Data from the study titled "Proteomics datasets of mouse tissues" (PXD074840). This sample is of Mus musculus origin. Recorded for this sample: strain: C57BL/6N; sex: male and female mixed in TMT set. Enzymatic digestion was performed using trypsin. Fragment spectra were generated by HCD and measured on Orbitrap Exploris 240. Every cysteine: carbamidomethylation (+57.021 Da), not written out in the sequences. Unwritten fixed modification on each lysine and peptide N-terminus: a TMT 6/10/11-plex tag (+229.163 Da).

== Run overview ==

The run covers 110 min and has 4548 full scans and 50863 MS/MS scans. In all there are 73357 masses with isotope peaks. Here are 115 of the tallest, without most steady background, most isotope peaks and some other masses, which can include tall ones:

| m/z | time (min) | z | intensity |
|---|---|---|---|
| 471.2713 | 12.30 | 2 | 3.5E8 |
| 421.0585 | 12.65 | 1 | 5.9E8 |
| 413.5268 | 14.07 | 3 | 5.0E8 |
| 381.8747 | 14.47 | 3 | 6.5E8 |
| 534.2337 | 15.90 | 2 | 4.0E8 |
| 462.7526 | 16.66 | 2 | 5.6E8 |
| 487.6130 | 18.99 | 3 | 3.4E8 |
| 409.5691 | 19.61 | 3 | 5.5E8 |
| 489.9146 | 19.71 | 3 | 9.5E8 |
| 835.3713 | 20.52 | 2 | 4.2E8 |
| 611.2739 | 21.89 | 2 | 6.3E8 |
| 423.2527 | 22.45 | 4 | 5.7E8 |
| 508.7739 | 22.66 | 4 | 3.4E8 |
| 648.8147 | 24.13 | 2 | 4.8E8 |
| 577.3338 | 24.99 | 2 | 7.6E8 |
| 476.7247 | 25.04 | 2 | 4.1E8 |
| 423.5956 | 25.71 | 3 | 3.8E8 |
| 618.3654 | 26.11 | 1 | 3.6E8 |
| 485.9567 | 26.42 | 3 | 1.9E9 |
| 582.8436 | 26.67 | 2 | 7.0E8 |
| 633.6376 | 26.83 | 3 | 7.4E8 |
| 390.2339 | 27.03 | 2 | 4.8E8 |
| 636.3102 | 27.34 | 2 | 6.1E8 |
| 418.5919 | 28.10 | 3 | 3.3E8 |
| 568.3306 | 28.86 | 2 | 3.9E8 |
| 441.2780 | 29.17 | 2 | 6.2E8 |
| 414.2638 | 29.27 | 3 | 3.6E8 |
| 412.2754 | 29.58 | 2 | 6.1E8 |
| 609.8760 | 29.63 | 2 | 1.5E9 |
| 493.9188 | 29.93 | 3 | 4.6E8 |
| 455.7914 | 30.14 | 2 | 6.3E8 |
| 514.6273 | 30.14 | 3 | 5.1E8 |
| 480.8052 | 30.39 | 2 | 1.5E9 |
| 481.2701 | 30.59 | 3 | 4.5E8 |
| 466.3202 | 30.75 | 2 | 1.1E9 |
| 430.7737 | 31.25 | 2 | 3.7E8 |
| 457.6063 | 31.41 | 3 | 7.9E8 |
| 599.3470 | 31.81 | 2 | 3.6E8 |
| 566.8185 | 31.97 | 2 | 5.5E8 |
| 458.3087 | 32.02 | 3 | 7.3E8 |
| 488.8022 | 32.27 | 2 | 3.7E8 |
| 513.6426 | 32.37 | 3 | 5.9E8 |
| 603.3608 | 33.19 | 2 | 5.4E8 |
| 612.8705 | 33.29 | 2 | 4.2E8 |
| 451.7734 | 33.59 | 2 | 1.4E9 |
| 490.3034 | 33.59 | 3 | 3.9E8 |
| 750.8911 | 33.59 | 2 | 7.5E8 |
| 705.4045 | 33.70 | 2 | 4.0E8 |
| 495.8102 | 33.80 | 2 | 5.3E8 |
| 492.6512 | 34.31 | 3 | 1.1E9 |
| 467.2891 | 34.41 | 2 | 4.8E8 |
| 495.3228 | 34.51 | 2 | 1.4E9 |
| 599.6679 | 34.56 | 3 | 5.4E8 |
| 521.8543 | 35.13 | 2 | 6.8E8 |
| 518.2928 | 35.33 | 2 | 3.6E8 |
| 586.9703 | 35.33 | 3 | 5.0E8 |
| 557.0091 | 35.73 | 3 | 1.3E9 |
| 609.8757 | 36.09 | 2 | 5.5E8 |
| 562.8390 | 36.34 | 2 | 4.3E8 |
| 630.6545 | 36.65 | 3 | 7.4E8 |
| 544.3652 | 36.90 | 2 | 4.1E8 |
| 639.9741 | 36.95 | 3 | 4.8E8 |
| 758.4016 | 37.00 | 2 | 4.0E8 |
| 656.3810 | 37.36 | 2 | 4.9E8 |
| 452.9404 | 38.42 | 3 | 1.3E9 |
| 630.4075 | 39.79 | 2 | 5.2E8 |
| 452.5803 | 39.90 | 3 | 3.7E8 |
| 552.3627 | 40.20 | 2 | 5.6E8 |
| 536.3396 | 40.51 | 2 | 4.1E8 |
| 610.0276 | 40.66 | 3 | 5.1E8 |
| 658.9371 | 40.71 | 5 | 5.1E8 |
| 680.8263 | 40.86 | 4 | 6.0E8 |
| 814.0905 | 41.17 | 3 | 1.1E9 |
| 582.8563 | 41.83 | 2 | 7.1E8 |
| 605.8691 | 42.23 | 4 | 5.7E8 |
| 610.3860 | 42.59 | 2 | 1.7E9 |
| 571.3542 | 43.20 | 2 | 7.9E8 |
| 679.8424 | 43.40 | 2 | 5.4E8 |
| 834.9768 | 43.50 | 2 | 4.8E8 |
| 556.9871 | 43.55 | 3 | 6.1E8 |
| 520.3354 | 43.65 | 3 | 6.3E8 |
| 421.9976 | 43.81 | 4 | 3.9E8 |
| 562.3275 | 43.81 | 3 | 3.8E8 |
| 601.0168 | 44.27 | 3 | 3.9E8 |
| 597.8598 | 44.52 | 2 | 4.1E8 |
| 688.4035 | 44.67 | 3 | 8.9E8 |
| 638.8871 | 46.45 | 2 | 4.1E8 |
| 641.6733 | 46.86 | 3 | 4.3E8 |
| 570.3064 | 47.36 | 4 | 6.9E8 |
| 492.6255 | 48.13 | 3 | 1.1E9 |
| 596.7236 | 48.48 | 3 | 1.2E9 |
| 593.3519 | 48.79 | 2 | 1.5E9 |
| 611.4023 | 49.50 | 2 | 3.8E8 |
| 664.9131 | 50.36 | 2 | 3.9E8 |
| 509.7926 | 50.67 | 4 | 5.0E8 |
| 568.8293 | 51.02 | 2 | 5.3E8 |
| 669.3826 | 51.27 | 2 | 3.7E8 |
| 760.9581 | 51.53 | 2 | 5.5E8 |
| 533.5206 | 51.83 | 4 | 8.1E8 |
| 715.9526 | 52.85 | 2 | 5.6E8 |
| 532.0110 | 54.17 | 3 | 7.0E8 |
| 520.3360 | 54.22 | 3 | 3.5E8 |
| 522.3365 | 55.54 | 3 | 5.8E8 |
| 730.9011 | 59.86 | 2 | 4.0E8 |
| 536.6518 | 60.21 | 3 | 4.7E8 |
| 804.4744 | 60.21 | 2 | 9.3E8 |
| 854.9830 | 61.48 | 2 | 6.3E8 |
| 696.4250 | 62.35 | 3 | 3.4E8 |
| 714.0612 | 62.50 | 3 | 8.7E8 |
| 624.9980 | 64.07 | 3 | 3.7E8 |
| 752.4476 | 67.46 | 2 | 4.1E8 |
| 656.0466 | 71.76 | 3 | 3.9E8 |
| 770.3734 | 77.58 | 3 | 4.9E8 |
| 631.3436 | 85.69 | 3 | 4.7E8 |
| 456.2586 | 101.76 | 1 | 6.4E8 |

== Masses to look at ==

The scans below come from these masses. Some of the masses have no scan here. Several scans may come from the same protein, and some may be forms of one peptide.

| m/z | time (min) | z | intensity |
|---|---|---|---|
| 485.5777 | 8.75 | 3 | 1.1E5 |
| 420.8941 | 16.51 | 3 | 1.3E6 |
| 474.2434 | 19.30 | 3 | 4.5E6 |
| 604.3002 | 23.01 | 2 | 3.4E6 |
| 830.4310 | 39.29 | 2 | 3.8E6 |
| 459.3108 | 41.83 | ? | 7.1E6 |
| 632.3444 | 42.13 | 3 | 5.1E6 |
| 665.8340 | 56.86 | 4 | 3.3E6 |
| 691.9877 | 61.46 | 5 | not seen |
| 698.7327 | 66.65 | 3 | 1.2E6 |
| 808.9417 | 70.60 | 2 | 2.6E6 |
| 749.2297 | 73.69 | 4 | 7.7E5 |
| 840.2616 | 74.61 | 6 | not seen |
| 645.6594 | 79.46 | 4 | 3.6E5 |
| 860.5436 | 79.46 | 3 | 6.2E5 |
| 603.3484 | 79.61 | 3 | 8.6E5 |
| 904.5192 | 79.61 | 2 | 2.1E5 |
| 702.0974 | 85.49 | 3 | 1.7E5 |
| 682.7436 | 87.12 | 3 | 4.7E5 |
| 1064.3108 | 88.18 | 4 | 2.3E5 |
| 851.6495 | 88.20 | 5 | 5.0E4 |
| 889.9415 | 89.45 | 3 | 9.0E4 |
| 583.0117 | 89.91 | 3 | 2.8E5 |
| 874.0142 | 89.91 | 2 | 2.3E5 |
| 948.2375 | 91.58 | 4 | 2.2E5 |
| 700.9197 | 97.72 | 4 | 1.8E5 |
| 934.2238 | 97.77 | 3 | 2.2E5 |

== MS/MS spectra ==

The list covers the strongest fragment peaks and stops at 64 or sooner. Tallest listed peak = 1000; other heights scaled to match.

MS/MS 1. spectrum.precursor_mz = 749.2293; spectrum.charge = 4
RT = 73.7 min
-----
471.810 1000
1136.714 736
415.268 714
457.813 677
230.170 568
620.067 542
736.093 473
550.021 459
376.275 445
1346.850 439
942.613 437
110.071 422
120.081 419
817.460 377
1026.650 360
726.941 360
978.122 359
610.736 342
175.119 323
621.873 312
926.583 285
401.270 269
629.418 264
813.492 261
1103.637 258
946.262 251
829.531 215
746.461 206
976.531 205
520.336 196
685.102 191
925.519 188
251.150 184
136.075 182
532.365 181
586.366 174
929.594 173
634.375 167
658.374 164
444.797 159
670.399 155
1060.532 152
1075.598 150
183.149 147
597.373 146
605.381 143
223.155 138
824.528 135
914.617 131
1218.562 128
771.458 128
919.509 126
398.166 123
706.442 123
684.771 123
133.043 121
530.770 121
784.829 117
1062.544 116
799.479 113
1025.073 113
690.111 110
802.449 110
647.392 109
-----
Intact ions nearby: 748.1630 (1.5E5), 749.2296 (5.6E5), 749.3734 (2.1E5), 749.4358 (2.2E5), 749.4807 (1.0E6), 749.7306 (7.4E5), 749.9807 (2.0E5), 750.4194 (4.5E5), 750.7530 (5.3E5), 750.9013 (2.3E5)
Putative IDs: {"GKGQLPPGPKPLPILGNLLQLR": "very strong, 99%"}
From: Cytochrome P450 2F2 (Cyp2f2, P33267)
Fragment matches: [(175.12, "y1 +R"), (813.49, "y7"), (926.58, "y8 +L"), (1346.85, "y12"), (1026.65, "y17++"), (684.77, "y17+++"), (829.53, "b4"), (415.27, "b4++"), (942.61, "b5 +L"), (471.81, "b5++"), (520.34, "b6++ +P"), (1136.71, "b7 +P"), (597.37, "b8++ +G"), (824.53, "b10++ +PK"), (550.02, "b10+++"), (929.59, "b12++ +PL"), (620.07, "b12+++"), (978.12, "b13++ +P"), (690.11, "b14+++ +I"), (784.83, "b17+++ +LGN"), (914.62, "a5"), (706.44, "internal PPGPK"), (230.17, "tag ion"), (685.10, "y17+++ M+1")]

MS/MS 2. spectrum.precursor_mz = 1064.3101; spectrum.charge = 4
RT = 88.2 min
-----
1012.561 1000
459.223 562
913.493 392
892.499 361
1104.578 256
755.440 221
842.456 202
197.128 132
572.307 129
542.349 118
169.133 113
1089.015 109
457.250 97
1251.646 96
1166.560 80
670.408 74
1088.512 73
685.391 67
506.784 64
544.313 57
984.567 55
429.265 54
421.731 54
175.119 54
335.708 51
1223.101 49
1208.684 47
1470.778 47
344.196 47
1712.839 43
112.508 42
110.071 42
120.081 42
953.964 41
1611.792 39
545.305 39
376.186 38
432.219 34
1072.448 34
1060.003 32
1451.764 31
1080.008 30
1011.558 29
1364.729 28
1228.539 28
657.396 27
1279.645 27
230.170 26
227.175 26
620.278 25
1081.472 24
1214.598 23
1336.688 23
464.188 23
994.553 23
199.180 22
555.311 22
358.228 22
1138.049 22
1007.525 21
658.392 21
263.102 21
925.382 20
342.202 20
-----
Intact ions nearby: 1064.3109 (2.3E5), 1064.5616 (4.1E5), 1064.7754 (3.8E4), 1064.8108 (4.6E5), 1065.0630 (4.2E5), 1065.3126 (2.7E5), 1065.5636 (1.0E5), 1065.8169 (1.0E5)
Putative IDs: {"QALQGDAVPVFDLLILGVGPDGHTCSLFPDHPLLQER": "very strong, 99%"}
From: 6-phosphogluconolactonase (Pgls, Q9CQ60)
Fragment matches: [(175.12, "y1 +R"), (432.22, "y3 +QE"), (545.31, "y4 +L"), (658.39, "y5 +L"), (755.44, "y6 +P"), (892.50, "y7 +H"), (1007.53, "y8 +D"), (1104.58, "y9 +P"), (1251.65, "y10 +F"), (1364.73, "y11 +L"), (1451.76, "y12 +S"), (1611.79, "y13 +C"), (1712.84, "y14 +T"), (953.96, "y16++ +GH"), (1060.00, "y18++ +PD"), (1088.51, "y19++ +G"), (1138.05, "y20++ +V"), (1166.56, "y21++ +G"), (1223.10, "y22++ +L"), (1279.65, "y23++ +I"), (358.23, "b1 +Q"), (429.27, "b2 +A"), (542.35, "b3 +L"), (670.41, "b4 +Q"), (842.46, "b6 +GD"), (913.49, "b7 +A"), (1012.56, "b8 +V"), (1208.68, "b10 +PV"), (1470.78, "b12 +FD"), (1080.01, "y19-NH3++"), (1214.60, "y22-NH3++"), (994.55, "b8-H2O"), (984.57, "a8"), (169.13, "internal VP-CO"), (197.13, "internal VP"), (199.18, "internal LL-CO"), (227.18, "internal LL"), (263.10, "internal FD"), (342.20, "internal DLL"), (344.20, "internal PVF"), (376.19, "internal FDL"), (459.22, "internal PVFD"), (572.31, "internal PVFDL"), (685.39, "internal PVFDLL"), (110.07, "H immonium"), (120.08, "F immonium"), (230.17, "tag ion"), (1089.02, "y19++ M+1")]

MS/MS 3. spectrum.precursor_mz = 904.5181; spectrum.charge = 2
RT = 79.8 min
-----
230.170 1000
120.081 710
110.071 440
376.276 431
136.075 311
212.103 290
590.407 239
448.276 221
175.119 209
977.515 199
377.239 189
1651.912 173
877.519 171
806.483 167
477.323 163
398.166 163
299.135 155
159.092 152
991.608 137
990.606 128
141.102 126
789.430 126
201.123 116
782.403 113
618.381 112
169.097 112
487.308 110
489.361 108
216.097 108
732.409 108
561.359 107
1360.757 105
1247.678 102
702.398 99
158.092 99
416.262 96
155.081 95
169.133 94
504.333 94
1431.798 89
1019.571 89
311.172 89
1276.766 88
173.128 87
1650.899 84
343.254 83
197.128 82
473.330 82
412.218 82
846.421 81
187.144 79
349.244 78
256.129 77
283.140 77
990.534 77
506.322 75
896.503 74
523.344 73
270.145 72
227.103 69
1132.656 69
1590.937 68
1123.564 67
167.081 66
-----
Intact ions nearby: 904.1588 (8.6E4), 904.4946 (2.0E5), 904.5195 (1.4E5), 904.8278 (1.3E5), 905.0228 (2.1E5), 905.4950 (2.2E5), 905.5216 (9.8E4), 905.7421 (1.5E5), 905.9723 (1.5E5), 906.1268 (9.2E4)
Putative IDs: {"FALGLSGGSLVSMLAR": "very strong, 99%"}
From: 6-phosphogluconolactonase (Pgls, Q9CQ60)
Fragment matches: [(175.12, "y1 +R"), (990.53, "y10"), (1247.68, "y13 +GLS"), (1360.76, "y14 +L"), (1431.80, "y15 +A"), (377.24, "b1 +F"), (448.28, "b2 +A"), (561.36, "b3 +L"), (618.38, "b4 +G"), (1019.57, "b9"), (1132.66, "b10 +L"), (158.09, "y1-NH3"), (349.24, "a1"), (120.08, "F immonium"), (230.17, "tag ion")]

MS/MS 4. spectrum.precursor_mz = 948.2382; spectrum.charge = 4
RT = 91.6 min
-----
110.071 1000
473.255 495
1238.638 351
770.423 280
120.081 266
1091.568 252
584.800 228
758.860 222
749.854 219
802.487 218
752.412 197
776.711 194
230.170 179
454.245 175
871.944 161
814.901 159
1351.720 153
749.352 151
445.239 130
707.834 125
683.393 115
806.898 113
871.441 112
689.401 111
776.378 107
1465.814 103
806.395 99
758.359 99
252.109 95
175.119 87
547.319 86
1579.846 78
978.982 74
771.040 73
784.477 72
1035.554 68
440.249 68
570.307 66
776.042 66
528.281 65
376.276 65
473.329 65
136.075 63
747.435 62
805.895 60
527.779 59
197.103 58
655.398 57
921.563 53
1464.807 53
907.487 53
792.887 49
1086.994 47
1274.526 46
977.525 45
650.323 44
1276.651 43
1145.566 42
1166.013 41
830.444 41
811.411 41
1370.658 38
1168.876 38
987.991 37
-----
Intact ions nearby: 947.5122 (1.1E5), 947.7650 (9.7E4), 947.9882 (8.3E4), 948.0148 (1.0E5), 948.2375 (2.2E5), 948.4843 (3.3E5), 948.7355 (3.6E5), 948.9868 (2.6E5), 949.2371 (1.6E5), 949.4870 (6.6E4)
Putative IDs: {"QDPLSHFNMDTLLMTTHNLLFGGTETVGTTLR": "very strong, 99%"}
From: Cytochrome P450 2F2 (Cyp2f2, P33267)
Fragment matches: [(175.12, "y1 +R"), (547.32, "y5"), (747.44, "y7 +TV"), (977.53, "y9 +TE"), (1091.57, "y11 +GG"), (1238.64, "y12 +F"), (1351.72, "y13 +L"), (1464.81, "y14 +L"), (473.26, "b2 +QD"), (570.31, "b3 +P"), (683.39, "b4 +L"), (770.42, "b5 +S"), (907.49, "b6 +H"), (454.25, "b6++"), (527.78, "b7++ +F"), (584.80, "b8++ +N"), (650.32, "b9++ +M"), (707.83, "b10++ +D"), (758.36, "b11++ +T"), (814.90, "b12++ +L"), (871.44, "b13++ +L"), (776.04, "b18+++"), (1276.65, "b20++ +LL"), (752.41, "b5-H2O"), (445.24, "b6-H2O++"), (749.35, "b11-H2O++"), (805.90, "b12-H2O++"), (655.40, "a4"), (252.11, "internal HN"), (110.07, "H immonium"), (120.08, "F immonium"), (230.17, "tag ion"), (528.28, "b7++ M+1"), (749.85, "b11-H2O++ M+1"), (776.38, "b18+++ M+1"), (776.71, "b18+++ M+2"), (806.40, "b12-H2O++ M+1"), (806.90, "b12-H2O++ M+2"), (871.94, "b13++ M+1")]

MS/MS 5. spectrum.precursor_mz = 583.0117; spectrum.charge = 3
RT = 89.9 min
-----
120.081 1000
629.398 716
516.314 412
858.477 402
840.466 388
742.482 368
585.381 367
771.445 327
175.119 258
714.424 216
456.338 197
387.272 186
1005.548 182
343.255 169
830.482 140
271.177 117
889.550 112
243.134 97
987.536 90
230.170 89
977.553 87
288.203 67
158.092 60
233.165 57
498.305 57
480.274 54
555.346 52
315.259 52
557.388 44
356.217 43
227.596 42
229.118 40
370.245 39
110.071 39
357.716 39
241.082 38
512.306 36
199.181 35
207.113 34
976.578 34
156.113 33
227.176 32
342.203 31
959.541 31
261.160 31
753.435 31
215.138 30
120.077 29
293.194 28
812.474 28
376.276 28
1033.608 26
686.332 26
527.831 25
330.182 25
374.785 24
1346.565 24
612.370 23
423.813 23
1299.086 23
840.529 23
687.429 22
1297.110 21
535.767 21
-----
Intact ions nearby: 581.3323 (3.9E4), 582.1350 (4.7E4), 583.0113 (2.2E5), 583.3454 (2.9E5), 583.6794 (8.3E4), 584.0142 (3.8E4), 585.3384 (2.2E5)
Putative IDs: {"ILEEGSFLLEVLR": "very strong, 99%"}
From: Cytochrome P450 2F2 (Cyp2f2, P33267)
Fragment matches: [(175.12, "y1 +R"), (288.20, "y2 +L"), (387.27, "y3 +V"), (516.31, "y4 +E"), (629.40, "y5 +L"), (742.48, "y6 +L"), (889.55, "y7 +F"), (976.58, "y8 +S"), (1033.61, "y9 +G"), (343.26, "b1 +I"), (456.34, "b2 +L"), (585.38, "b3 +E"), (714.42, "b4 +E"), (771.45, "b5 +G"), (858.48, "b6 +S"), (1005.55, "b7 +F"), (158.09, "y1-NH3"), (271.18, "y2-NH3"), (370.25, "y3-NH3"), (498.31, "y4-H2O"), (612.37, "y5-NH3"), (753.44, "b5-H2O"), (840.47, "b6-H2O"), (987.54, "b7-H2O"), (315.26, "a1"), (557.39, "a3"), (830.48, "a6"), (977.55, "a7"), (199.18, "internal LL-CO"), (215.14, "internal LE-CO"), (227.18, "internal LL"), (229.12, "internal EV"), (233.17, "internal FL-CO"), (243.13, "internal LE"), (261.16, "internal FL"), (342.20, "internal LEV"), (356.22, "internal LLE"), (120.08, "F immonium"), (230.17, "tag ion")]

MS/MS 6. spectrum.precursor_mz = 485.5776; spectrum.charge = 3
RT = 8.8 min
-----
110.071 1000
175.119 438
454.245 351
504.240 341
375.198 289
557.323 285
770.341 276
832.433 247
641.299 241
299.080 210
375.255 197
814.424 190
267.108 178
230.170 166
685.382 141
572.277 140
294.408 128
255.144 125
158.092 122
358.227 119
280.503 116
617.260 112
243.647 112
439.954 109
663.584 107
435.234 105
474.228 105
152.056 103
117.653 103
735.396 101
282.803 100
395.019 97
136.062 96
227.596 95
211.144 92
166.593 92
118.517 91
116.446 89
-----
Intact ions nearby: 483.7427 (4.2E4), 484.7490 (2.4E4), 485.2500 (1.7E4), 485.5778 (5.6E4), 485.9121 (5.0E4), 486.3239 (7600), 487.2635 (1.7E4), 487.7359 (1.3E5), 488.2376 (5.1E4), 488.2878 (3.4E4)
Putative IDs: {"QQAQEHEAER": "very strong, 99%"}
From: Rab GTPase-binding effector protein 2 (Rabep2, Q91WG2)
Fragment matches: [(175.12, "y1 +R"), (375.20, "y3 +AE"), (504.24, "y4 +E"), (641.30, "y5 +H"), (770.34, "y6 +E"), (358.23, "b1 +Q"), (557.32, "b3 +QA"), (685.38, "b4 +Q"), (814.42, "b5 +E"), (158.09, "y1-NH3"), (267.11, "internal EH"), (110.07, "H immonium"), (230.17, "tag ion")]

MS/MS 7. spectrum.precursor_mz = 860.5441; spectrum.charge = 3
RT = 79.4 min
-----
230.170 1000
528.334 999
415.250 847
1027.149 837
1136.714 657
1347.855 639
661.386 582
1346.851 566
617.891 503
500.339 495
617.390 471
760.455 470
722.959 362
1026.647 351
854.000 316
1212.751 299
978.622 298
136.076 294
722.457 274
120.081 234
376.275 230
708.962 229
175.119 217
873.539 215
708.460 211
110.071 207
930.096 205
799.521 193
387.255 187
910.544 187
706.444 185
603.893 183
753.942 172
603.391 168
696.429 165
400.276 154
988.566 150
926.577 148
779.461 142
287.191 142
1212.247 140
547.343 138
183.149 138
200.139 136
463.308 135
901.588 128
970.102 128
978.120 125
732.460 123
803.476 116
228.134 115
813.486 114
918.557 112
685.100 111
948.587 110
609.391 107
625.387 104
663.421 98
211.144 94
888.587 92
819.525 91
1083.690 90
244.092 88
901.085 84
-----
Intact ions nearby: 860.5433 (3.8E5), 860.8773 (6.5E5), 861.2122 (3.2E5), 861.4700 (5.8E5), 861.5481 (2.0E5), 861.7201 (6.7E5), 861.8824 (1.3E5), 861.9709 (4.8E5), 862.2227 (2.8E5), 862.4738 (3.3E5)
Compared with scan 1, this peptide measures about 414.28 Da lighter. The peaks in common include that scan's y1, y7, y8, y12 and y17++. Moved by the same mass, divided by the ion's charge: that scan's b4 to 415.25 (b2 here), b5 to 528.33 (b3 here), b10++ to 617.39 (b8++ here), b12++ to 722.46 (b10++ here).
Putative IDs: {"GQLPPGPKPLPILGNLLQLR": "very strong, 99%"}
From: Cytochrome P450 2F2 (Cyp2f2, P33267)
Fragment matches: [(175.12, "y1 +R"), (813.49, "y7"), (926.58, "y8 +L"), (1136.71, "y10 +PI"), (1346.85, "y12 +PL"), (901.09, "y14++ +PK"), (978.12, "y16++ +PG"), (1026.65, "y17++ +P"), (287.19, "b1 +G"), (415.25, "b2 +Q"), (528.33, "b3 +L"), (625.39, "b4 +P"), (779.46, "b6 +PG"), (617.39, "b8++ +PK"), (722.46, "b10++ +PL"), (387.26, "a2"), (500.34, "a3"), (609.39, "internal PGPK"), (706.44, "internal PPGPK"), (819.53, "internal PGPKPL"), (230.17, "tag ion"), (617.89, "b8++ M+1"), (722.96, "b10++ M+1"), (901.59, "y14++ M+1"), (1027.15, "y17++ M+1"), (1347.86, "y12 M+1")]

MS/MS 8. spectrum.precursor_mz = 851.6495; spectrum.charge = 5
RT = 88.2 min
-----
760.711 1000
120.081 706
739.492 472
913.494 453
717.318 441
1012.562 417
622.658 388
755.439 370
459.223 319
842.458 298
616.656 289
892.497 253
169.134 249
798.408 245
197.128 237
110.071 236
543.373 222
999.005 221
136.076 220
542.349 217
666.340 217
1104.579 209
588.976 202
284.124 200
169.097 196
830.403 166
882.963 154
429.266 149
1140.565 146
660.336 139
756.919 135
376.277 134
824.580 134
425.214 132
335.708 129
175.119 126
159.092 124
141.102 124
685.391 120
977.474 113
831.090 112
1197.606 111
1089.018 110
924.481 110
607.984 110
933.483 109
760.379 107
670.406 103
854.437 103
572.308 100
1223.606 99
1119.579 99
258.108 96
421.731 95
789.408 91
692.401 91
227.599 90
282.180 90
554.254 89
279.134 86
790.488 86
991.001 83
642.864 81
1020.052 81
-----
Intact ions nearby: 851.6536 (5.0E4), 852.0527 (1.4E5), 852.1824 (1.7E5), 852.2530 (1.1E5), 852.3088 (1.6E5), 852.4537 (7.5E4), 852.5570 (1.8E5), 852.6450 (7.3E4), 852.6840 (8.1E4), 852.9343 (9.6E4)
The same neutral mass as scan 2, at another charge and at about the same time. Shared peaks include that scan's b4, b6, b7, b8, y1, y6, y7 and y9.
Putative IDs: {"QALQGDAVPVFDLLILGVGPDGHTCSLFPDHPLLQER": "strong, 90%"}
From: 6-phosphogluconolactonase (Pgls, Q9CQ60)
Fragment matches: [(175.12, "y1 +R"), (755.44, "y6"), (892.50, "y7 +H"), (1104.58, "y9 +PD"), (429.27, "b2 +QA"), (542.35, "b3 +L"), (670.41, "b4 +Q"), (842.46, "b6 +GD"), (913.49, "b7 +A"), (1012.56, "b8 +V"), (459.22, "internal PVFD"), (572.31, "internal PVFDL"), (685.39, "internal PVFDLL"), (110.07, "H immonium"), (120.08, "F immonium")]

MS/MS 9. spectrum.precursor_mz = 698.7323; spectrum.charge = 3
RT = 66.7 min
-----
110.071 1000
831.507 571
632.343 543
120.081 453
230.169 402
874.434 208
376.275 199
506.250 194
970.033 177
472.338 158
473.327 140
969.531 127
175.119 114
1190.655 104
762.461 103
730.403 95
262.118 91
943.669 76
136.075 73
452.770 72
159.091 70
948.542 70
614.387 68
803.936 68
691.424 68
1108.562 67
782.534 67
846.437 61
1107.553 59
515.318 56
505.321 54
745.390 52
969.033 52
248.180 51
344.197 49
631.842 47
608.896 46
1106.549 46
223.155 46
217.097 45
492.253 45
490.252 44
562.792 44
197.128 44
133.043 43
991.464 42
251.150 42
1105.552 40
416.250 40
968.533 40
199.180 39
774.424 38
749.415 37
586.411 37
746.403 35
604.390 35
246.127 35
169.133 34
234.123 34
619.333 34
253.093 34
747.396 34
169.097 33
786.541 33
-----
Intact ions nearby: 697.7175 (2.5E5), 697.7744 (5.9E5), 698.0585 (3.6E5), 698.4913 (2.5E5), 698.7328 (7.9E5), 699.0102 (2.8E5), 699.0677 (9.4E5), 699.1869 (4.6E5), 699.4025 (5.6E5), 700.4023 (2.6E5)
Putative IDs: {"MEGKPFDPVFILSR": "strong, 90%"}
From: Cytochrome P450 2F2 (Cyp2f2, P33267)
Fragment matches: [(175.12, "y1 +R"), (831.51, "y7"), (1190.66, "y10 +PFD"), (490.25, "b2 +ME"), (452.77, "b4++ +GK"), (632.34, "b7++ +PFD"), (730.40, "b9++ +PV"), (803.94, "b10++ +F"), (344.20, "internal PVF"), (120.08, "F immonium"), (230.17, "tag ion")]

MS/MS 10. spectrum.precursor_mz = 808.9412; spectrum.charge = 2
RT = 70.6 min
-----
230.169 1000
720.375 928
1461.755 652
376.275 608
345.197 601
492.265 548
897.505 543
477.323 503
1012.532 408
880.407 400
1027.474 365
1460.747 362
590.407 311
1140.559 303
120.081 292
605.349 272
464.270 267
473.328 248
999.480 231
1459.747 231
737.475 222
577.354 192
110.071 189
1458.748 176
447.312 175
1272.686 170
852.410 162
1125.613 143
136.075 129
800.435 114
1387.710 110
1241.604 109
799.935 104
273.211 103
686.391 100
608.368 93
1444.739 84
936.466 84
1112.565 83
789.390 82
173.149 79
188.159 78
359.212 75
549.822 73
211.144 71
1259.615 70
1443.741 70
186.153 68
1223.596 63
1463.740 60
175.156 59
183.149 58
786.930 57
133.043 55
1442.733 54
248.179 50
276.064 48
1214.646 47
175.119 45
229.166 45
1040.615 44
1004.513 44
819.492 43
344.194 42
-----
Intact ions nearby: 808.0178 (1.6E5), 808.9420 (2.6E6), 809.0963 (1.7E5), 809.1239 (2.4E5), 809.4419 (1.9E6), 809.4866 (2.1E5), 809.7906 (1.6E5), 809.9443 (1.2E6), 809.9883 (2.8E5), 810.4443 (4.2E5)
Putative IDs: {"DFIDCFLTK": "very strong, 99%"}
From: Cytochrome P450 2F2 (Cyp2f2, P33267)
Fragment matches: [(376.28, "y1 +K"), (477.32, "y2 +T"), (590.41, "y3 +L"), (737.48, "y4 +F"), (897.51, "y5 +C"), (1012.53, "y6 +D"), (1125.61, "y7 +I"), (1272.69, "y8 +F"), (345.20, "b1 +D"), (492.27, "b2 +F"), (605.35, "b3 +I"), (720.38, "b4 +D"), (880.41, "b5 +C"), (1027.47, "b6 +F"), (1140.56, "b7 +L"), (1241.60, "b8 +T"), (1223.60, "b8-H2O"), (464.27, "a2"), (577.35, "a3"), (852.41, "a5"), (999.48, "a6"), (1112.57, "a7"), (799.94, "prec-H2O++"), (276.06, "internal DC"), (120.08, "F immonium"), (133.04, "C(cam) immonium"), (230.17, "tag ion"), (800.44, "prec-H2O++ M+1")]

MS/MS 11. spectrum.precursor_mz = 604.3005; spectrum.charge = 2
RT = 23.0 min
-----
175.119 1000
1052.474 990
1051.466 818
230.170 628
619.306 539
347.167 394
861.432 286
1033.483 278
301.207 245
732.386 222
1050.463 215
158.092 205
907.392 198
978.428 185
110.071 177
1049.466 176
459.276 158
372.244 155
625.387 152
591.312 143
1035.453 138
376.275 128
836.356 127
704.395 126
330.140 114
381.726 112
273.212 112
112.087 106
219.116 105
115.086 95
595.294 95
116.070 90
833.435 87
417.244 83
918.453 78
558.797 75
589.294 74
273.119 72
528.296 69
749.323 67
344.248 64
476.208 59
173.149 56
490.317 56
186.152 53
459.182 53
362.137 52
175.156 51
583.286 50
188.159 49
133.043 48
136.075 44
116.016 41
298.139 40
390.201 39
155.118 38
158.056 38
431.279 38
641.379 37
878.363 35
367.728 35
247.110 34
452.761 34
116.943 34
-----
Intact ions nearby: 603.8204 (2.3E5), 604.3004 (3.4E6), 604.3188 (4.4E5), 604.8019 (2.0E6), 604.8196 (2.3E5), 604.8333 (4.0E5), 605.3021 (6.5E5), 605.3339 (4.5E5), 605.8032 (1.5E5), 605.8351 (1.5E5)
Putative IDs: {"AASCLEGDR": "very strong, 99%"}
From: 6-phosphogluconolactonase (Pgls, Q9CQ60)
Fragment matches: [(175.12, "y1 +R"), (347.17, "y3 +GD"), (476.21, "y4 +E"), (589.29, "y5 +L"), (749.32, "y6 +C"), (836.36, "y7 +S"), (907.39, "y8 +A"), (301.21, "b1 +A"), (372.24, "b2 +A"), (459.28, "b3 +S"), (619.31, "b4 +C"), (732.39, "b5 +L"), (861.43, "b6 +E"), (918.45, "b7 +G"), (1033.48, "b8 +D"), (158.09, "y1-NH3"), (273.12, "y2-NH3"), (330.14, "y3-NH3"), (459.18, "y4-NH3"), (273.21, "a1"), (344.25, "a2"), (431.28, "a3"), (591.31, "a4"), (704.40, "a5"), (833.44, "a6"), (595.29, "prec-H2O++"), (112.09, "R-NH3 immonium"), (133.04, "C(cam) immonium"), (230.17, "tag ion")]

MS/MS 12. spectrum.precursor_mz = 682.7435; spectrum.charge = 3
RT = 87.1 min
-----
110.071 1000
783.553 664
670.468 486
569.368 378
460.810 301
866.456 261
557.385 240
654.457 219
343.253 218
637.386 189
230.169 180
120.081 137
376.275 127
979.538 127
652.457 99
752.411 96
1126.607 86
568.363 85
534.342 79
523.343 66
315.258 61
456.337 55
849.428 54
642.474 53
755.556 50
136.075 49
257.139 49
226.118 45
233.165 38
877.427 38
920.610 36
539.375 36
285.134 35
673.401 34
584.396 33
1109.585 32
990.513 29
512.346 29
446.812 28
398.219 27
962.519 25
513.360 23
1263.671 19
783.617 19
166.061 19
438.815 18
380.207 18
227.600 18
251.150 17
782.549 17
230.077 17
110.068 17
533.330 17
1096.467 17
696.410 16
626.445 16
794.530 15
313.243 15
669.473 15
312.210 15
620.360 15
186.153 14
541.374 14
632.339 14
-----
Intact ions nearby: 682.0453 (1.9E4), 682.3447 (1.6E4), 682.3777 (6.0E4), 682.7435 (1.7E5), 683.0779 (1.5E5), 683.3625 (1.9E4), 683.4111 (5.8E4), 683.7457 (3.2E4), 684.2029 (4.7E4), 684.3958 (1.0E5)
Putative IDs: {"LLTIIHFINDNFK": "very strong, 99%"}
From: Cytochrome P450 2F2 (Cyp2f2, P33267)
Fragment matches: [(376.28, "y1 +K"), (523.34, "y2 +F"), (637.39, "y3 +N"), (752.41, "y4 +D"), (866.46, "y5 +N"), (979.54, "y6 +I"), (1126.61, "y7 +F"), (1263.67, "y8 +H"), (632.34, "y8++"), (343.25, "b1 +L"), (456.34, "b2 +L"), (557.39, "b3 +T"), (670.47, "b4 +I"), (783.55, "b5 +I"), (920.61, "b6 +H"), (460.81, "b6++"), (534.34, "b7++ +F"), (620.36, "y3-NH3"), (849.43, "y5-NH3"), (962.52, "y6-NH3"), (1109.59, "y7-NH3"), (539.38, "b3-H2O"), (652.46, "b4-H2O"), (696.41, "b10-H2O++"), (315.26, "a1"), (642.47, "a4"), (755.56, "a5"), (230.08, "internal ND"), (251.15, "internal IH"), (257.14, "internal HF-CO"), (285.13, "internal HF"), (398.22, "internal IHF"), (110.07, "H immonium"), (120.08, "F immonium"), (230.17, "tag ion")]

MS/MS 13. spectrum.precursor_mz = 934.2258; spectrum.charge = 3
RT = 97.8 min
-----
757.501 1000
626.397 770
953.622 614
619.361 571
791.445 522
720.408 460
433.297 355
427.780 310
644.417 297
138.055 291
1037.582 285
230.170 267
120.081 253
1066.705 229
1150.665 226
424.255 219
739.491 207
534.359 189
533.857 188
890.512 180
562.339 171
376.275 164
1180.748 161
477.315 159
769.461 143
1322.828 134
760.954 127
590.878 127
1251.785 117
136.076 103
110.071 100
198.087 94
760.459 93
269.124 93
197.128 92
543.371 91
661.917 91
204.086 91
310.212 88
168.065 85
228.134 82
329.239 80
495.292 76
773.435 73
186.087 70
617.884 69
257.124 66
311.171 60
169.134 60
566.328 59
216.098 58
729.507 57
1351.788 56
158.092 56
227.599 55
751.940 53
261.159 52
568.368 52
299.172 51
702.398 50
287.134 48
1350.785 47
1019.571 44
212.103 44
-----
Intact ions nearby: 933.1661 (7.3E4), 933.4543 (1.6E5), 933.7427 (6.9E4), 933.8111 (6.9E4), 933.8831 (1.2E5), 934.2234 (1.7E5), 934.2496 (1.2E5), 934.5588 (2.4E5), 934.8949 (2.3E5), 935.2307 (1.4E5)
Putative IDs: {"VTLTLPVLNAAQSIIFVATGEGK": "very strong, 99%"}
From: 6-phosphogluconolactonase (Pgls, Q9CQ60)
Fragment matches: [(376.28, "y1 +K"), (433.30, "y2 +G"), (562.34, "y3 +E"), (619.36, "y4 +G"), (720.41, "y5 +T"), (791.45, "y6 +A"), (890.51, "y7 +V"), (1037.58, "y8 +F"), (1150.67, "y9 +I"), (1350.79, "y11 +SI"), (329.24, "b1 +V"), (543.37, "b3 +TL"), (644.42, "b4 +T"), (757.50, "b5 +L"), (953.62, "b7 +PV"), (1066.71, "b8 +L"), (1180.75, "b9 +N"), (1251.79, "b10 +A"), (1322.83, "b11 +A"), (702.40, "y5-H2O"), (773.44, "y6-H2O"), (1019.57, "y8-H2O"), (739.49, "b5-H2O"), (729.51, "a5"), (158.09, "internal NA-CO"), (169.13, "internal PV-CO"), (186.09, "internal NA"), (197.13, "internal PV"), (198.09, "internal QS-H2O"), (216.10, "internal QS"), (228.13, "internal LN"), (257.12, "internal NAA"), (261.16, "internal IF"), (269.12, "internal AQS-H2O"), (287.13, "internal AQS"), (299.17, "internal LNA"), (310.21, "internal LPV"), (424.26, "internal PVLN"), (495.29, "internal PVLNA"), (566.33, "internal PVLNAA"), (120.08, "F immonium"), (230.17, "tag ion"), (1351.79, "y11 M+1")]

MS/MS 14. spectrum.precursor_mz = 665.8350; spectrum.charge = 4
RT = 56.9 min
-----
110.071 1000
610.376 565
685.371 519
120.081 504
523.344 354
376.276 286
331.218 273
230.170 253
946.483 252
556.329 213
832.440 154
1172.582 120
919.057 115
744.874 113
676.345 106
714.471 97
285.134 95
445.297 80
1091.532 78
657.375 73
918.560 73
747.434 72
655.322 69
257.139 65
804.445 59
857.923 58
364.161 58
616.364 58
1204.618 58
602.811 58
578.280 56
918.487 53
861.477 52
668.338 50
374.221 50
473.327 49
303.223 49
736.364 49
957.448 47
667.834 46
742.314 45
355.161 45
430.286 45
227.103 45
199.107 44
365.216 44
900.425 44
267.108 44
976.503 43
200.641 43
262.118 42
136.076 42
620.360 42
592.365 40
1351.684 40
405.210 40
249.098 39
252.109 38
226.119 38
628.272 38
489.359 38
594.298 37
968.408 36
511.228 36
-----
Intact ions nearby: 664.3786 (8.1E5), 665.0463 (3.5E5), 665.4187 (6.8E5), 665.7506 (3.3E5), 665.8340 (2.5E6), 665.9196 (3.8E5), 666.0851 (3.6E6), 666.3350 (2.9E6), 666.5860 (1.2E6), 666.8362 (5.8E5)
Putative IDs: {"TPQEFNPEHFLDDNHSFK": "very strong, 99%"}
From: Cytochrome P450 2F2 (Cyp2f2, P33267)
Fragment matches: [(376.28, "y1 +K"), (523.34, "y2 +F"), (610.38, "y3 +S"), (747.43, "y4 +H"), (374.22, "y4++"), (861.48, "y5 +N"), (976.50, "y6 +D"), (1091.53, "y7 +D"), (1204.62, "y8 +L"), (602.81, "y8++"), (1351.68, "y9 +F"), (676.35, "y9++"), (744.87, "y10++ +H"), (857.92, "y12++ +PE"), (331.22, "b1 +T"), (556.33, "b3 +PQ"), (685.37, "b4 +E"), (832.44, "b5 +F"), (946.48, "b6 +N"), (1172.58, "b8 +PE"), (655.32, "b9++ +H"), (900.43, "b13++"), (957.45, "b14++ +N"), (592.37, "y3-H2O"), (365.22, "y4-H2O++"), (594.30, "y8-NH3++"), (667.83, "y9-NH3++"), (736.36, "y10-NH3++"), (303.22, "a1"), (657.38, "a4"), (804.45, "a5"), (918.49, "a6"), (199.11, "internal PE-CO"), (226.12, "internal PQ"), (227.10, "internal PE"), (249.10, "internal EH-H2O"), (252.11, "internal NH"), (257.14, "internal HF-CO"), (262.12, "internal FN"), (267.11, "internal EH"), (285.13, "internal HF"), (355.16, "internal PQE"), (364.16, "internal PEH"), (511.23, "internal PEHF"), (110.07, "H immonium"), (120.08, "F immonium"), (230.17, "tag ion"), (668.34, "y9-NH3++ M+1")]

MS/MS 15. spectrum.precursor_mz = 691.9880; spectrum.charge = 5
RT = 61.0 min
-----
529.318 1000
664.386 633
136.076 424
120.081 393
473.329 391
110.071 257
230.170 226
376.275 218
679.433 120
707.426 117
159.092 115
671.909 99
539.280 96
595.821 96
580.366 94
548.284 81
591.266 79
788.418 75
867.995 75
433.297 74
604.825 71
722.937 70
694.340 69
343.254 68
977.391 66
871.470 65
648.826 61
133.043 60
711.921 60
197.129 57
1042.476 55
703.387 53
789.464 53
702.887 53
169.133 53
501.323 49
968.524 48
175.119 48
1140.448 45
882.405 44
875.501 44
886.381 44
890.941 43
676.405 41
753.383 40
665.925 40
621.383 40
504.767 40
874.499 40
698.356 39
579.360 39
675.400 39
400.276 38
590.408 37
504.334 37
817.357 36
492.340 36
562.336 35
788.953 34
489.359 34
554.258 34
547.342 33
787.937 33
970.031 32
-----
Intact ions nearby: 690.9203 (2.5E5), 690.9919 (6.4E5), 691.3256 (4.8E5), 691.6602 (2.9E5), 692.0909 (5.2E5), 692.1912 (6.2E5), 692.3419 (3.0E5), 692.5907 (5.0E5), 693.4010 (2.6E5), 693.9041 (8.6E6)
Putative IDs: {"IELNDGHSIPVLGFGTYATEEHLKK": "very strong, 99%"}
From: Aldo-keto reductase family 1 member C18 (Akr1c18, Q8K023)
Fragment matches: [(376.28, "y1 +K"), (492.34, "y4++ +HLK"), (621.38, "y6++ +EE"), (671.91, "y7++ +T"), (707.43, "y8++ +A"), (788.95, "y9++ +Y"), (868.00, "y11++ +GT"), (970.03, "y13++ +GF"), (343.25, "b1 +I"), (871.47, "b6"), (504.77, "b7++ +H"), (548.28, "b8++ +S"), (604.83, "b9++ +I"), (702.89, "b11++ +PV"), (787.94, "b13++ +LG"), (539.28, "b8-H2O++"), (595.82, "b9-H2O++"), (110.07, "H immonium"), (120.08, "F immonium"), (136.08, "Y immonium"), (230.17, "tag ion"), (703.39, "b11++ M+1")]
Probably co-isolated: FGIQAQMVTTDFQK (3+), giving y2 504.33, b3 547.34, b4 675.40, b6 874.50, y6 968.52

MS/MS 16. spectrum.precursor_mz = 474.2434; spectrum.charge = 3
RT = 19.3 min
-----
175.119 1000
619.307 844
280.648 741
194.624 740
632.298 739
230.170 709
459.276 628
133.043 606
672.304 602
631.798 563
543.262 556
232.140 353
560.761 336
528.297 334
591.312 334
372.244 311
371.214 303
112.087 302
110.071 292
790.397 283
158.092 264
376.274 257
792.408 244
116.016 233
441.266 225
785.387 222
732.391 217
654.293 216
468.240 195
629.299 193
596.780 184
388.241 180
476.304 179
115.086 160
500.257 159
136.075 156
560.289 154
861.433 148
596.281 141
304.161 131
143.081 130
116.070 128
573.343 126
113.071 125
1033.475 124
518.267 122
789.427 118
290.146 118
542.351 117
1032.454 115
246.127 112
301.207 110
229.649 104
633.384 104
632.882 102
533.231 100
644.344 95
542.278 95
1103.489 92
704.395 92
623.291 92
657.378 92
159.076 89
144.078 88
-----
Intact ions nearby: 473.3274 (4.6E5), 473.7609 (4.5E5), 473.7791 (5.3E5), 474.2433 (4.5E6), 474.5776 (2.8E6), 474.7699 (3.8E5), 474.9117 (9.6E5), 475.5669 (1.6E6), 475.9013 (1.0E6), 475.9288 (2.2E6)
Against scan 11, the neutral mass is about 213.12 Da heavier. Shared peaks include scan 11's b1, b2, b3, b4, b5, b6, b8 and y1. Shifted by that mass: scan 11's y3 to 560.29 (y5 here).
Putative IDs: {"AASCLEGDRGR": "very strong, 99%"}
From: 6-phosphogluconolactonase (Pgls, Q9CQ60)
Fragment matches: [(175.12, "y1 +R"), (232.14, "y2 +G"), (388.24, "y3 +R"), (194.62, "y3++"), (560.29, "y5 +GD"), (280.65, "y5++"), (560.76, "y10++"), (301.21, "b1 +A"), (372.24, "b2 +A"), (459.28, "b3 +S"), (619.31, "b4 +C"), (732.39, "b5 +L"), (861.43, "b6 +E"), (1033.48, "b8 +GD"), (158.09, "y1-NH3"), (371.21, "y3-NH3"), (542.28, "y5-H2O"), (543.26, "y5-NH3"), (672.30, "y6-NH3"), (785.39, "y7-NH3"), (1032.45, "y9-NH3"), (1103.49, "y10-NH3"), (441.27, "b3-H2O"), (591.31, "a4"), (704.40, "a5"), (468.24, "prec-H2O+++"), (159.08, "internal AS"), (112.09, "R-NH3 immonium"), (133.04, "C(cam) immonium"), (230.17, "tag ion")]

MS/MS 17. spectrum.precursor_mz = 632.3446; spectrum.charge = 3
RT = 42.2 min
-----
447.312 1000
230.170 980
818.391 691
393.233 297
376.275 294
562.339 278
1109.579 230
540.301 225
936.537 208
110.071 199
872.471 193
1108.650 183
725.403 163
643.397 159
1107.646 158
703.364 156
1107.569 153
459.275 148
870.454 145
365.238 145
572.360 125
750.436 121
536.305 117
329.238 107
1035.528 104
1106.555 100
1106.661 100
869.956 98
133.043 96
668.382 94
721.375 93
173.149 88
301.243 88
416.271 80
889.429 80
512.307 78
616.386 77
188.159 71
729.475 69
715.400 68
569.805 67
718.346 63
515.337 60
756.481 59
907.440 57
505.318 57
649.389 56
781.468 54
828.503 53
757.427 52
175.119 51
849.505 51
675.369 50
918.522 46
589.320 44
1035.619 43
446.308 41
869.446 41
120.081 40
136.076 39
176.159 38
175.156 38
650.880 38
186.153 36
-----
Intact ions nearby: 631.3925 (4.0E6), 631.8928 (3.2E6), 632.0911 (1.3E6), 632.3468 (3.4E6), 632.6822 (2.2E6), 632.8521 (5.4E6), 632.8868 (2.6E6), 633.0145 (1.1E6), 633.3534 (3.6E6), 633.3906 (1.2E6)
Putative IDs: {"EALVDKGEEFSGR": "weak, 55%"}
From: Cytochrome P450 2F2 (Cyp2f2, P33267), if the peptide is right
Fragment matches: [(175.12, "y1 +R"), (569.81, "y8++"), (757.43, "b5"), (650.88, "b8++ +KGE"), (715.40, "b9++ +E"), (515.34, "a3"), (120.08, "F immonium"), (230.17, "tag ion")]
Probably co-isolated: TQIAICPNNHEVHIYEK (4+), giving y1 376.28, b2 459.28, y2 505.32, b3 572.36, b4 643.40, y3 668.38, b5 756.48, y4 781.47, y5 918.52

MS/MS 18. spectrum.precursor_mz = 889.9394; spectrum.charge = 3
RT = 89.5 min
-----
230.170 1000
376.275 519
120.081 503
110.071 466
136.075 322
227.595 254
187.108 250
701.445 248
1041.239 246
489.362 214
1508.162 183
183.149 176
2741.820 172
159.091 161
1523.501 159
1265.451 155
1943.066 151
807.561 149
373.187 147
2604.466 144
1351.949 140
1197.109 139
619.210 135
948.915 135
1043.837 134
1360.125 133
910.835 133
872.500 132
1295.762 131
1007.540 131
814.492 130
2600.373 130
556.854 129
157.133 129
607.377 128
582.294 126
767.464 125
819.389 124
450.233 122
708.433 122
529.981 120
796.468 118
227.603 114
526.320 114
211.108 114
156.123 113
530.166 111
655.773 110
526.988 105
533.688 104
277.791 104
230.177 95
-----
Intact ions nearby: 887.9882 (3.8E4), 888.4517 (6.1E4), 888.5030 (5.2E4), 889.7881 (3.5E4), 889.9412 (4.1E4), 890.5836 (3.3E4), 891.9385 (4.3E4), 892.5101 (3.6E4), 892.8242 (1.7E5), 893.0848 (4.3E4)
Putative IDs: no confident match

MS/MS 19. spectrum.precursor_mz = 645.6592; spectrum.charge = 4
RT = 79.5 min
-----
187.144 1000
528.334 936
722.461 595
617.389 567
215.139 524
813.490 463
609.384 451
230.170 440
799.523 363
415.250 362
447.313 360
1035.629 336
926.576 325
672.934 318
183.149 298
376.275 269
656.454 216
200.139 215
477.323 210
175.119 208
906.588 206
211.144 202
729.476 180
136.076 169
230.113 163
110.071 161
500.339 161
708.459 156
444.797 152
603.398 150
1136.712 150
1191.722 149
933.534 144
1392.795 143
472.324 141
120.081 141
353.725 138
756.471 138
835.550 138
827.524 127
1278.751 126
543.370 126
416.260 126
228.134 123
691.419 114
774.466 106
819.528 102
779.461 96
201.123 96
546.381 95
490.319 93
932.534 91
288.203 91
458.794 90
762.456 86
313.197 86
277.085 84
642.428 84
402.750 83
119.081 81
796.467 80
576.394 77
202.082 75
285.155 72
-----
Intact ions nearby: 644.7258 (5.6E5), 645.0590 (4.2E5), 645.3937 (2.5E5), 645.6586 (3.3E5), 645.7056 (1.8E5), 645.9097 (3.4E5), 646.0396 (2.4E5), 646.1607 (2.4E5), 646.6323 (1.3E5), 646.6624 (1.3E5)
Same neutral mass as scan 7, in a different charge state and at about the same time. Shared peaks include that scan's b3, b6, b8++, b10++, y1, y7, y8 and y10.
Putative IDs: {"GQLPPGPKPLPILGNLLQLR": "very strong, 99%"}
From: Cytochrome P450 2F2 (Cyp2f2, P33267)
Fragment matches: [(175.12, "y1 +R"), (288.20, "y2 +L"), (416.26, "y3 +Q"), (642.43, "y5 +LL"), (756.47, "y6 +N"), (813.49, "y7 +G"), (926.58, "y8 +L"), (1136.71, "y10 +PI"), (415.25, "b2 +GQ"), (528.33, "b3 +L"), (779.46, "b6 +PPG"), (617.39, "b8++ +PK"), (722.46, "b10++ +PL"), (827.52, "b12++ +PI"), (796.47, "y7-NH3"), (500.34, "a3"), (285.16, "internal LGN"), (819.53, "internal PGPKPL"), (230.17, "tag ion")]
Probably co-isolated: TVLIM[+15.9949]ELINNVAK (3+), giving y1 376.28, y2 447.31, b3 543.37, y3 546.38, b4 656.45, y5 774.47, b6 932.53

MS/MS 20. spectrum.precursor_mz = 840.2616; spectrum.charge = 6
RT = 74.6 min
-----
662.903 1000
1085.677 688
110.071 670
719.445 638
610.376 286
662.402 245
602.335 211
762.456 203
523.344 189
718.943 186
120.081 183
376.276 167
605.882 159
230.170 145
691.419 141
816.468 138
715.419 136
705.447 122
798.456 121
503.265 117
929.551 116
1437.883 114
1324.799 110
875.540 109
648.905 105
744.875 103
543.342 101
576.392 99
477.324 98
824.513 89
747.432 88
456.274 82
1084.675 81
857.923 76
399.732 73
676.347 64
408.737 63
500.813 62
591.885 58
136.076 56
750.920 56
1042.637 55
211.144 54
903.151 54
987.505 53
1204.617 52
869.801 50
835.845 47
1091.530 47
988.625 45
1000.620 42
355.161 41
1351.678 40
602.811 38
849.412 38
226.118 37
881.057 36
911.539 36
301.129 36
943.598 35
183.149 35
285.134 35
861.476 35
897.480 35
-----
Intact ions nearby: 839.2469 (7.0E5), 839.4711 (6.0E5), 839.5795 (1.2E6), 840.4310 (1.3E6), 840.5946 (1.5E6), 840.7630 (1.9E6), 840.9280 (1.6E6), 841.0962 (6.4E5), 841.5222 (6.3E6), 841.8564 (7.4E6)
Compared with scan 14, this peptide measures about 2376.22 Da heavier. The peaks in common include that scan's y5, y7, y8, y8++, y9, y9++, y10++ and y12++.
Putative IDs: {"GTDVITLLNTVHYDSDQFKTPQEFNPEHFLDDNHSFK": "very strong, 99%"}
From: Cytochrome P450 2F2 (Cyp2f2, P33267)
Fragment matches: [(376.28, "y1 +K"), (523.34, "y2 +F"), (610.38, "y3 +S"), (747.43, "y4 +H"), (861.48, "y5 +N"), (1091.53, "y7 +DD"), (1204.62, "y8 +L"), (602.81, "y8++"), (1351.68, "y9 +F"), (676.35, "y9++"), (744.88, "y10++ +H"), (857.92, "y12++ +PE"), (503.27, "b3 +GTD"), (602.34, "b4 +V"), (715.42, "b5 +I"), (816.47, "b6 +T"), (929.55, "b7 +L"), (1042.64, "b8 +L"), (987.51, "b16++"), (903.15, "b20+++"), (849.41, "y12-NH3++"), (798.46, "b6-H2O"), (911.54, "b7-H2O"), (355.16, "internal PQE"), (110.07, "H immonium"), (120.08, "F immonium"), (136.08, "Y immonium"), (230.17, "tag ion")]

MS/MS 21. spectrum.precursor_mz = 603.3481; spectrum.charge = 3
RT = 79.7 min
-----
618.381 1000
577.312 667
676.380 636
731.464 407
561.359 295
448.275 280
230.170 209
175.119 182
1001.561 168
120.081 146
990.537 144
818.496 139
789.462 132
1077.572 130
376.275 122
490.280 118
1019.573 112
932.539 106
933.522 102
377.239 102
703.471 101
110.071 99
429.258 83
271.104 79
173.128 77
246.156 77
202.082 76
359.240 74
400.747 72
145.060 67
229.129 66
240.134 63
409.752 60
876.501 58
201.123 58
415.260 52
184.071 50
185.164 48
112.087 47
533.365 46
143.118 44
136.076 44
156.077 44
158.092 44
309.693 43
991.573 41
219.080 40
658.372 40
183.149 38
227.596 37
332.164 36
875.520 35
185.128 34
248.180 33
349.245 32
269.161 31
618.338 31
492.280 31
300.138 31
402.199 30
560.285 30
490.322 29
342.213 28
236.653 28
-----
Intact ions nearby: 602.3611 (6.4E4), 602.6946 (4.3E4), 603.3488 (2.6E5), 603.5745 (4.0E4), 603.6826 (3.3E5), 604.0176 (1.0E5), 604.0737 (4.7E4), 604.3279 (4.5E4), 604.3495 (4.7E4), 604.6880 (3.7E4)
Same neutral mass as scan 3, at another charge and at about the same time. Recurring here: that scan's b1, b2, b3, b4, b9, y1 and y10.
Putative IDs: {"FALGLSGGSLVSMLAR": "very strong, 99%"}
From: 6-phosphogluconolactonase (Pgls, Q9CQ60)
Fragment matches: [(175.12, "y1 +R"), (246.16, "y2 +A"), (359.24, "y3 +L"), (490.28, "y4 +M"), (577.31, "y5 +S"), (676.38, "y6 +V"), (789.46, "y7 +L"), (876.50, "y8 +S"), (933.52, "y9 +G"), (990.54, "y10 +G"), (1077.57, "y11 +S"), (377.24, "b1 +F"), (448.28, "b2 +A"), (561.36, "b3 +L"), (618.38, "b4 +G"), (731.46, "b5 +L"), (818.50, "b6 +S"), (875.52, "b7 +G"), (932.54, "b8 +G"), (1019.57, "b9 +S"), (158.09, "y1-NH3"), (229.13, "y2-NH3"), (342.21, "y3-NH3"), (560.29, "y5-NH3"), (658.37, "y6-H2O"), (1001.56, "b9-H2O"), (349.25, "a1"), (533.37, "a3"), (703.47, "a5"), (991.57, "a9"), (145.06, "internal SG"), (173.13, "internal LS-CO"), (184.07, "internal SGG-H2O"), (185.13, "internal AL"), (201.12, "internal LS"), (202.08, "internal SGG"), (219.08, "internal SM"), (332.16, "internal SML"), (112.09, "R-NH3 immonium"), (120.08, "F immonium"), (230.17, "tag ion")]

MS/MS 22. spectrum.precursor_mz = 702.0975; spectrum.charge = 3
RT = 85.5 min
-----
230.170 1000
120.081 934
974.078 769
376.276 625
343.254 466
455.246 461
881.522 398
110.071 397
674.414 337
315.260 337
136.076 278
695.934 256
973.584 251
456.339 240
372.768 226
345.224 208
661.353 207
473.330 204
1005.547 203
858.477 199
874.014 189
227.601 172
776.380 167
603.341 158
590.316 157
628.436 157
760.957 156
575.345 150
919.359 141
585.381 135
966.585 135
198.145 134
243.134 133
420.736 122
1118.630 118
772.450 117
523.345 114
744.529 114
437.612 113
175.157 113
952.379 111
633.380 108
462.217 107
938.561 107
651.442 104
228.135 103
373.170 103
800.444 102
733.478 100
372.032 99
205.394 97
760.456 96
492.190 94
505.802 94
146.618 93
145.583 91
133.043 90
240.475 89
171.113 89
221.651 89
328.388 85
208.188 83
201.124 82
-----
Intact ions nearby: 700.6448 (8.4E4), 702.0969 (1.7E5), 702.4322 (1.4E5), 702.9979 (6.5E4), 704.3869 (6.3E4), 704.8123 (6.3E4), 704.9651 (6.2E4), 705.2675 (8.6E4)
Relative to scan 5, this peptide measures about 357.26 Da heavier. Shared peaks include scan 5's b1, b2, b3, b6 and b7. Moved by the same mass: that scan's y3 to 744.53 (y4 here).
Putative IDs: {"ILEEGSFLLEVLRK": "very strong, 99%"}
From: Cytochrome P450 2F2 (Cyp2f2, P33267)
Fragment matches: [(376.28, "y1 +K"), (744.53, "y4 +VLR"), (372.77, "y4++"), (695.93, "y10++"), (760.46, "y11++ +E"), (881.52, "y13++ +LE"), (343.25, "b1 +I"), (456.34, "b2 +L"), (585.38, "b3 +E"), (858.48, "b6 +EGS"), (1005.55, "b7 +F"), (1118.63, "b8 +L"), (628.44, "y3-NH3"), (315.26, "a1"), (120.08, "F immonium"), (230.17, "tag ion"), (760.96, "y11++ M+1")]

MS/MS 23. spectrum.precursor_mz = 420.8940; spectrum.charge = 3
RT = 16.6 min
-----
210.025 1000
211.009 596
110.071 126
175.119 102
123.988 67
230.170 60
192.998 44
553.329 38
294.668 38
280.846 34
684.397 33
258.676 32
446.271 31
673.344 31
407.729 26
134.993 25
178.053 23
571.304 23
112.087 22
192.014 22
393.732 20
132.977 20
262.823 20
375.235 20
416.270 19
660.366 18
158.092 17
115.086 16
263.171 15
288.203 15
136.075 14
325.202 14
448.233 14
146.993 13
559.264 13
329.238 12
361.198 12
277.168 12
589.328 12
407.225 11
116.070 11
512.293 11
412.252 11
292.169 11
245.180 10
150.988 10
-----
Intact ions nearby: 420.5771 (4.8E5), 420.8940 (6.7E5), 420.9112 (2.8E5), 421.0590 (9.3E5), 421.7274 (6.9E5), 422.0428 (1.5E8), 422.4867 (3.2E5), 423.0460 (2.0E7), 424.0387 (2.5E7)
Putative IDs: {"SRDPQLCR": "strong, 90%"}
From: Nuclear protein localization protein 4 homolog (Nploc4, P60670)
Fragment matches: [(175.12, "y1 +R"), (448.23, "y3 +LC"), (673.34, "y5 +PQ"), (294.67, "b3++ +SRD"), (407.23, "b5++ +PQ"), (158.09, "y1-NH3"), (559.26, "y4-NH3"), (571.30, "b3-NH3"), (112.09, "R-NH3 immonium"), (230.17, "tag ion")]

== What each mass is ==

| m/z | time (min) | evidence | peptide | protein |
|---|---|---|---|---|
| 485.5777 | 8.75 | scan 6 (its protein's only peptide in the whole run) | QQAQEHEAER | Rabep2 (rests on one peptide) |
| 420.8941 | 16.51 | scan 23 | SRDPQLCR | Nploc4 |
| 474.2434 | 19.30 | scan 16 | AASCLEGDRGR | Pgls |
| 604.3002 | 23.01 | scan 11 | AASCLEGDR | Pgls |
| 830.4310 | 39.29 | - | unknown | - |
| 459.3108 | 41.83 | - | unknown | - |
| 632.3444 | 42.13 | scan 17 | EALVDKGEEFSGR (uncertain) | Cyp2f2, if the peptide is right |
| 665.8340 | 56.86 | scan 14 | TPQEFNPEHFLDDNHSFK | Cyp2f2 |
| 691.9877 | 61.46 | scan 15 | IELNDGHSIPVLGFGTYATEEHLKK | Akr1c18 |
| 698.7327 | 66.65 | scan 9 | MEGKPFDPVFILSR | Cyp2f2 |
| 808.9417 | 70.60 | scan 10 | DFIDCFLTK | Cyp2f2 |
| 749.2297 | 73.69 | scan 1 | GKGQLPPGPKPLPILGNLLQLR | Cyp2f2 |
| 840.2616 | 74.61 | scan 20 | GTDVITLLNTVHYDSDQFKTPQEFNPEHFLDDNHSFK | Cyp2f2 |
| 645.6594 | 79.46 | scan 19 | GQLPPGPKPLPILGNLLQLR | Cyp2f2 |
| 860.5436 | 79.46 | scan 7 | GQLPPGPKPLPILGNLLQLR | Cyp2f2 |
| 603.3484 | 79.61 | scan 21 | FALGLSGGSLVSMLAR | Pgls |
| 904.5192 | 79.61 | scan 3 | FALGLSGGSLVSMLAR | Pgls |
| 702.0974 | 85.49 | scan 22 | ILEEGSFLLEVLRK | Cyp2f2 |
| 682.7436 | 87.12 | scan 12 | LLTIIHFINDNFK | Cyp2f2 |
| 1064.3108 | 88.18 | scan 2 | QALQGDAVPVFDLLILGVGPDGHTCSLFPDHPLLQER | Pgls |
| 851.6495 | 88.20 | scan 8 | QALQGDAVPVFDLLILGVGPDGHTCSLFPDHPLLQER | Pgls |
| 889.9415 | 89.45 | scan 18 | unknown | - |
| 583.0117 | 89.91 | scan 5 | ILEEGSFLLEVLR | Cyp2f2 |
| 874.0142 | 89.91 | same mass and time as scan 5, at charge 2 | ILEEGSFLLEVLR | Cyp2f2 |
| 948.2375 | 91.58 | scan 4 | QDPLSHFNMDTLLMTTHNLLFGGTETVGTTLR | Cyp2f2 |
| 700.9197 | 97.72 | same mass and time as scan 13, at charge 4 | VTLTLPVLNAAQSIIFVATGEGK | Pgls |
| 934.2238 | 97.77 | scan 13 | VTLTLPVLNAAQSIIFVATGEGK | Pgls |

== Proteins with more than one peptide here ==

- Scans 1, 4, 5, 7, 9, 10, 12, 14, 19, 20 and 22: 10 peptides of Cytochrome P450 2F2 (Cyp2f2, P33267). These scans cover residues 26-47, 146-173, 195-207, 263-271, 277-308 and 385-421 of its 491 residues. Scan 17 may belong here too.
- Scans 2, 3, 8, 11, 13, 16 and 21: 5 peptides of 6-phosphogluconolactonase (Pgls, Q9CQ60). These scans cover residues 30-56, 132-168 and 186-208 of its 257 residues.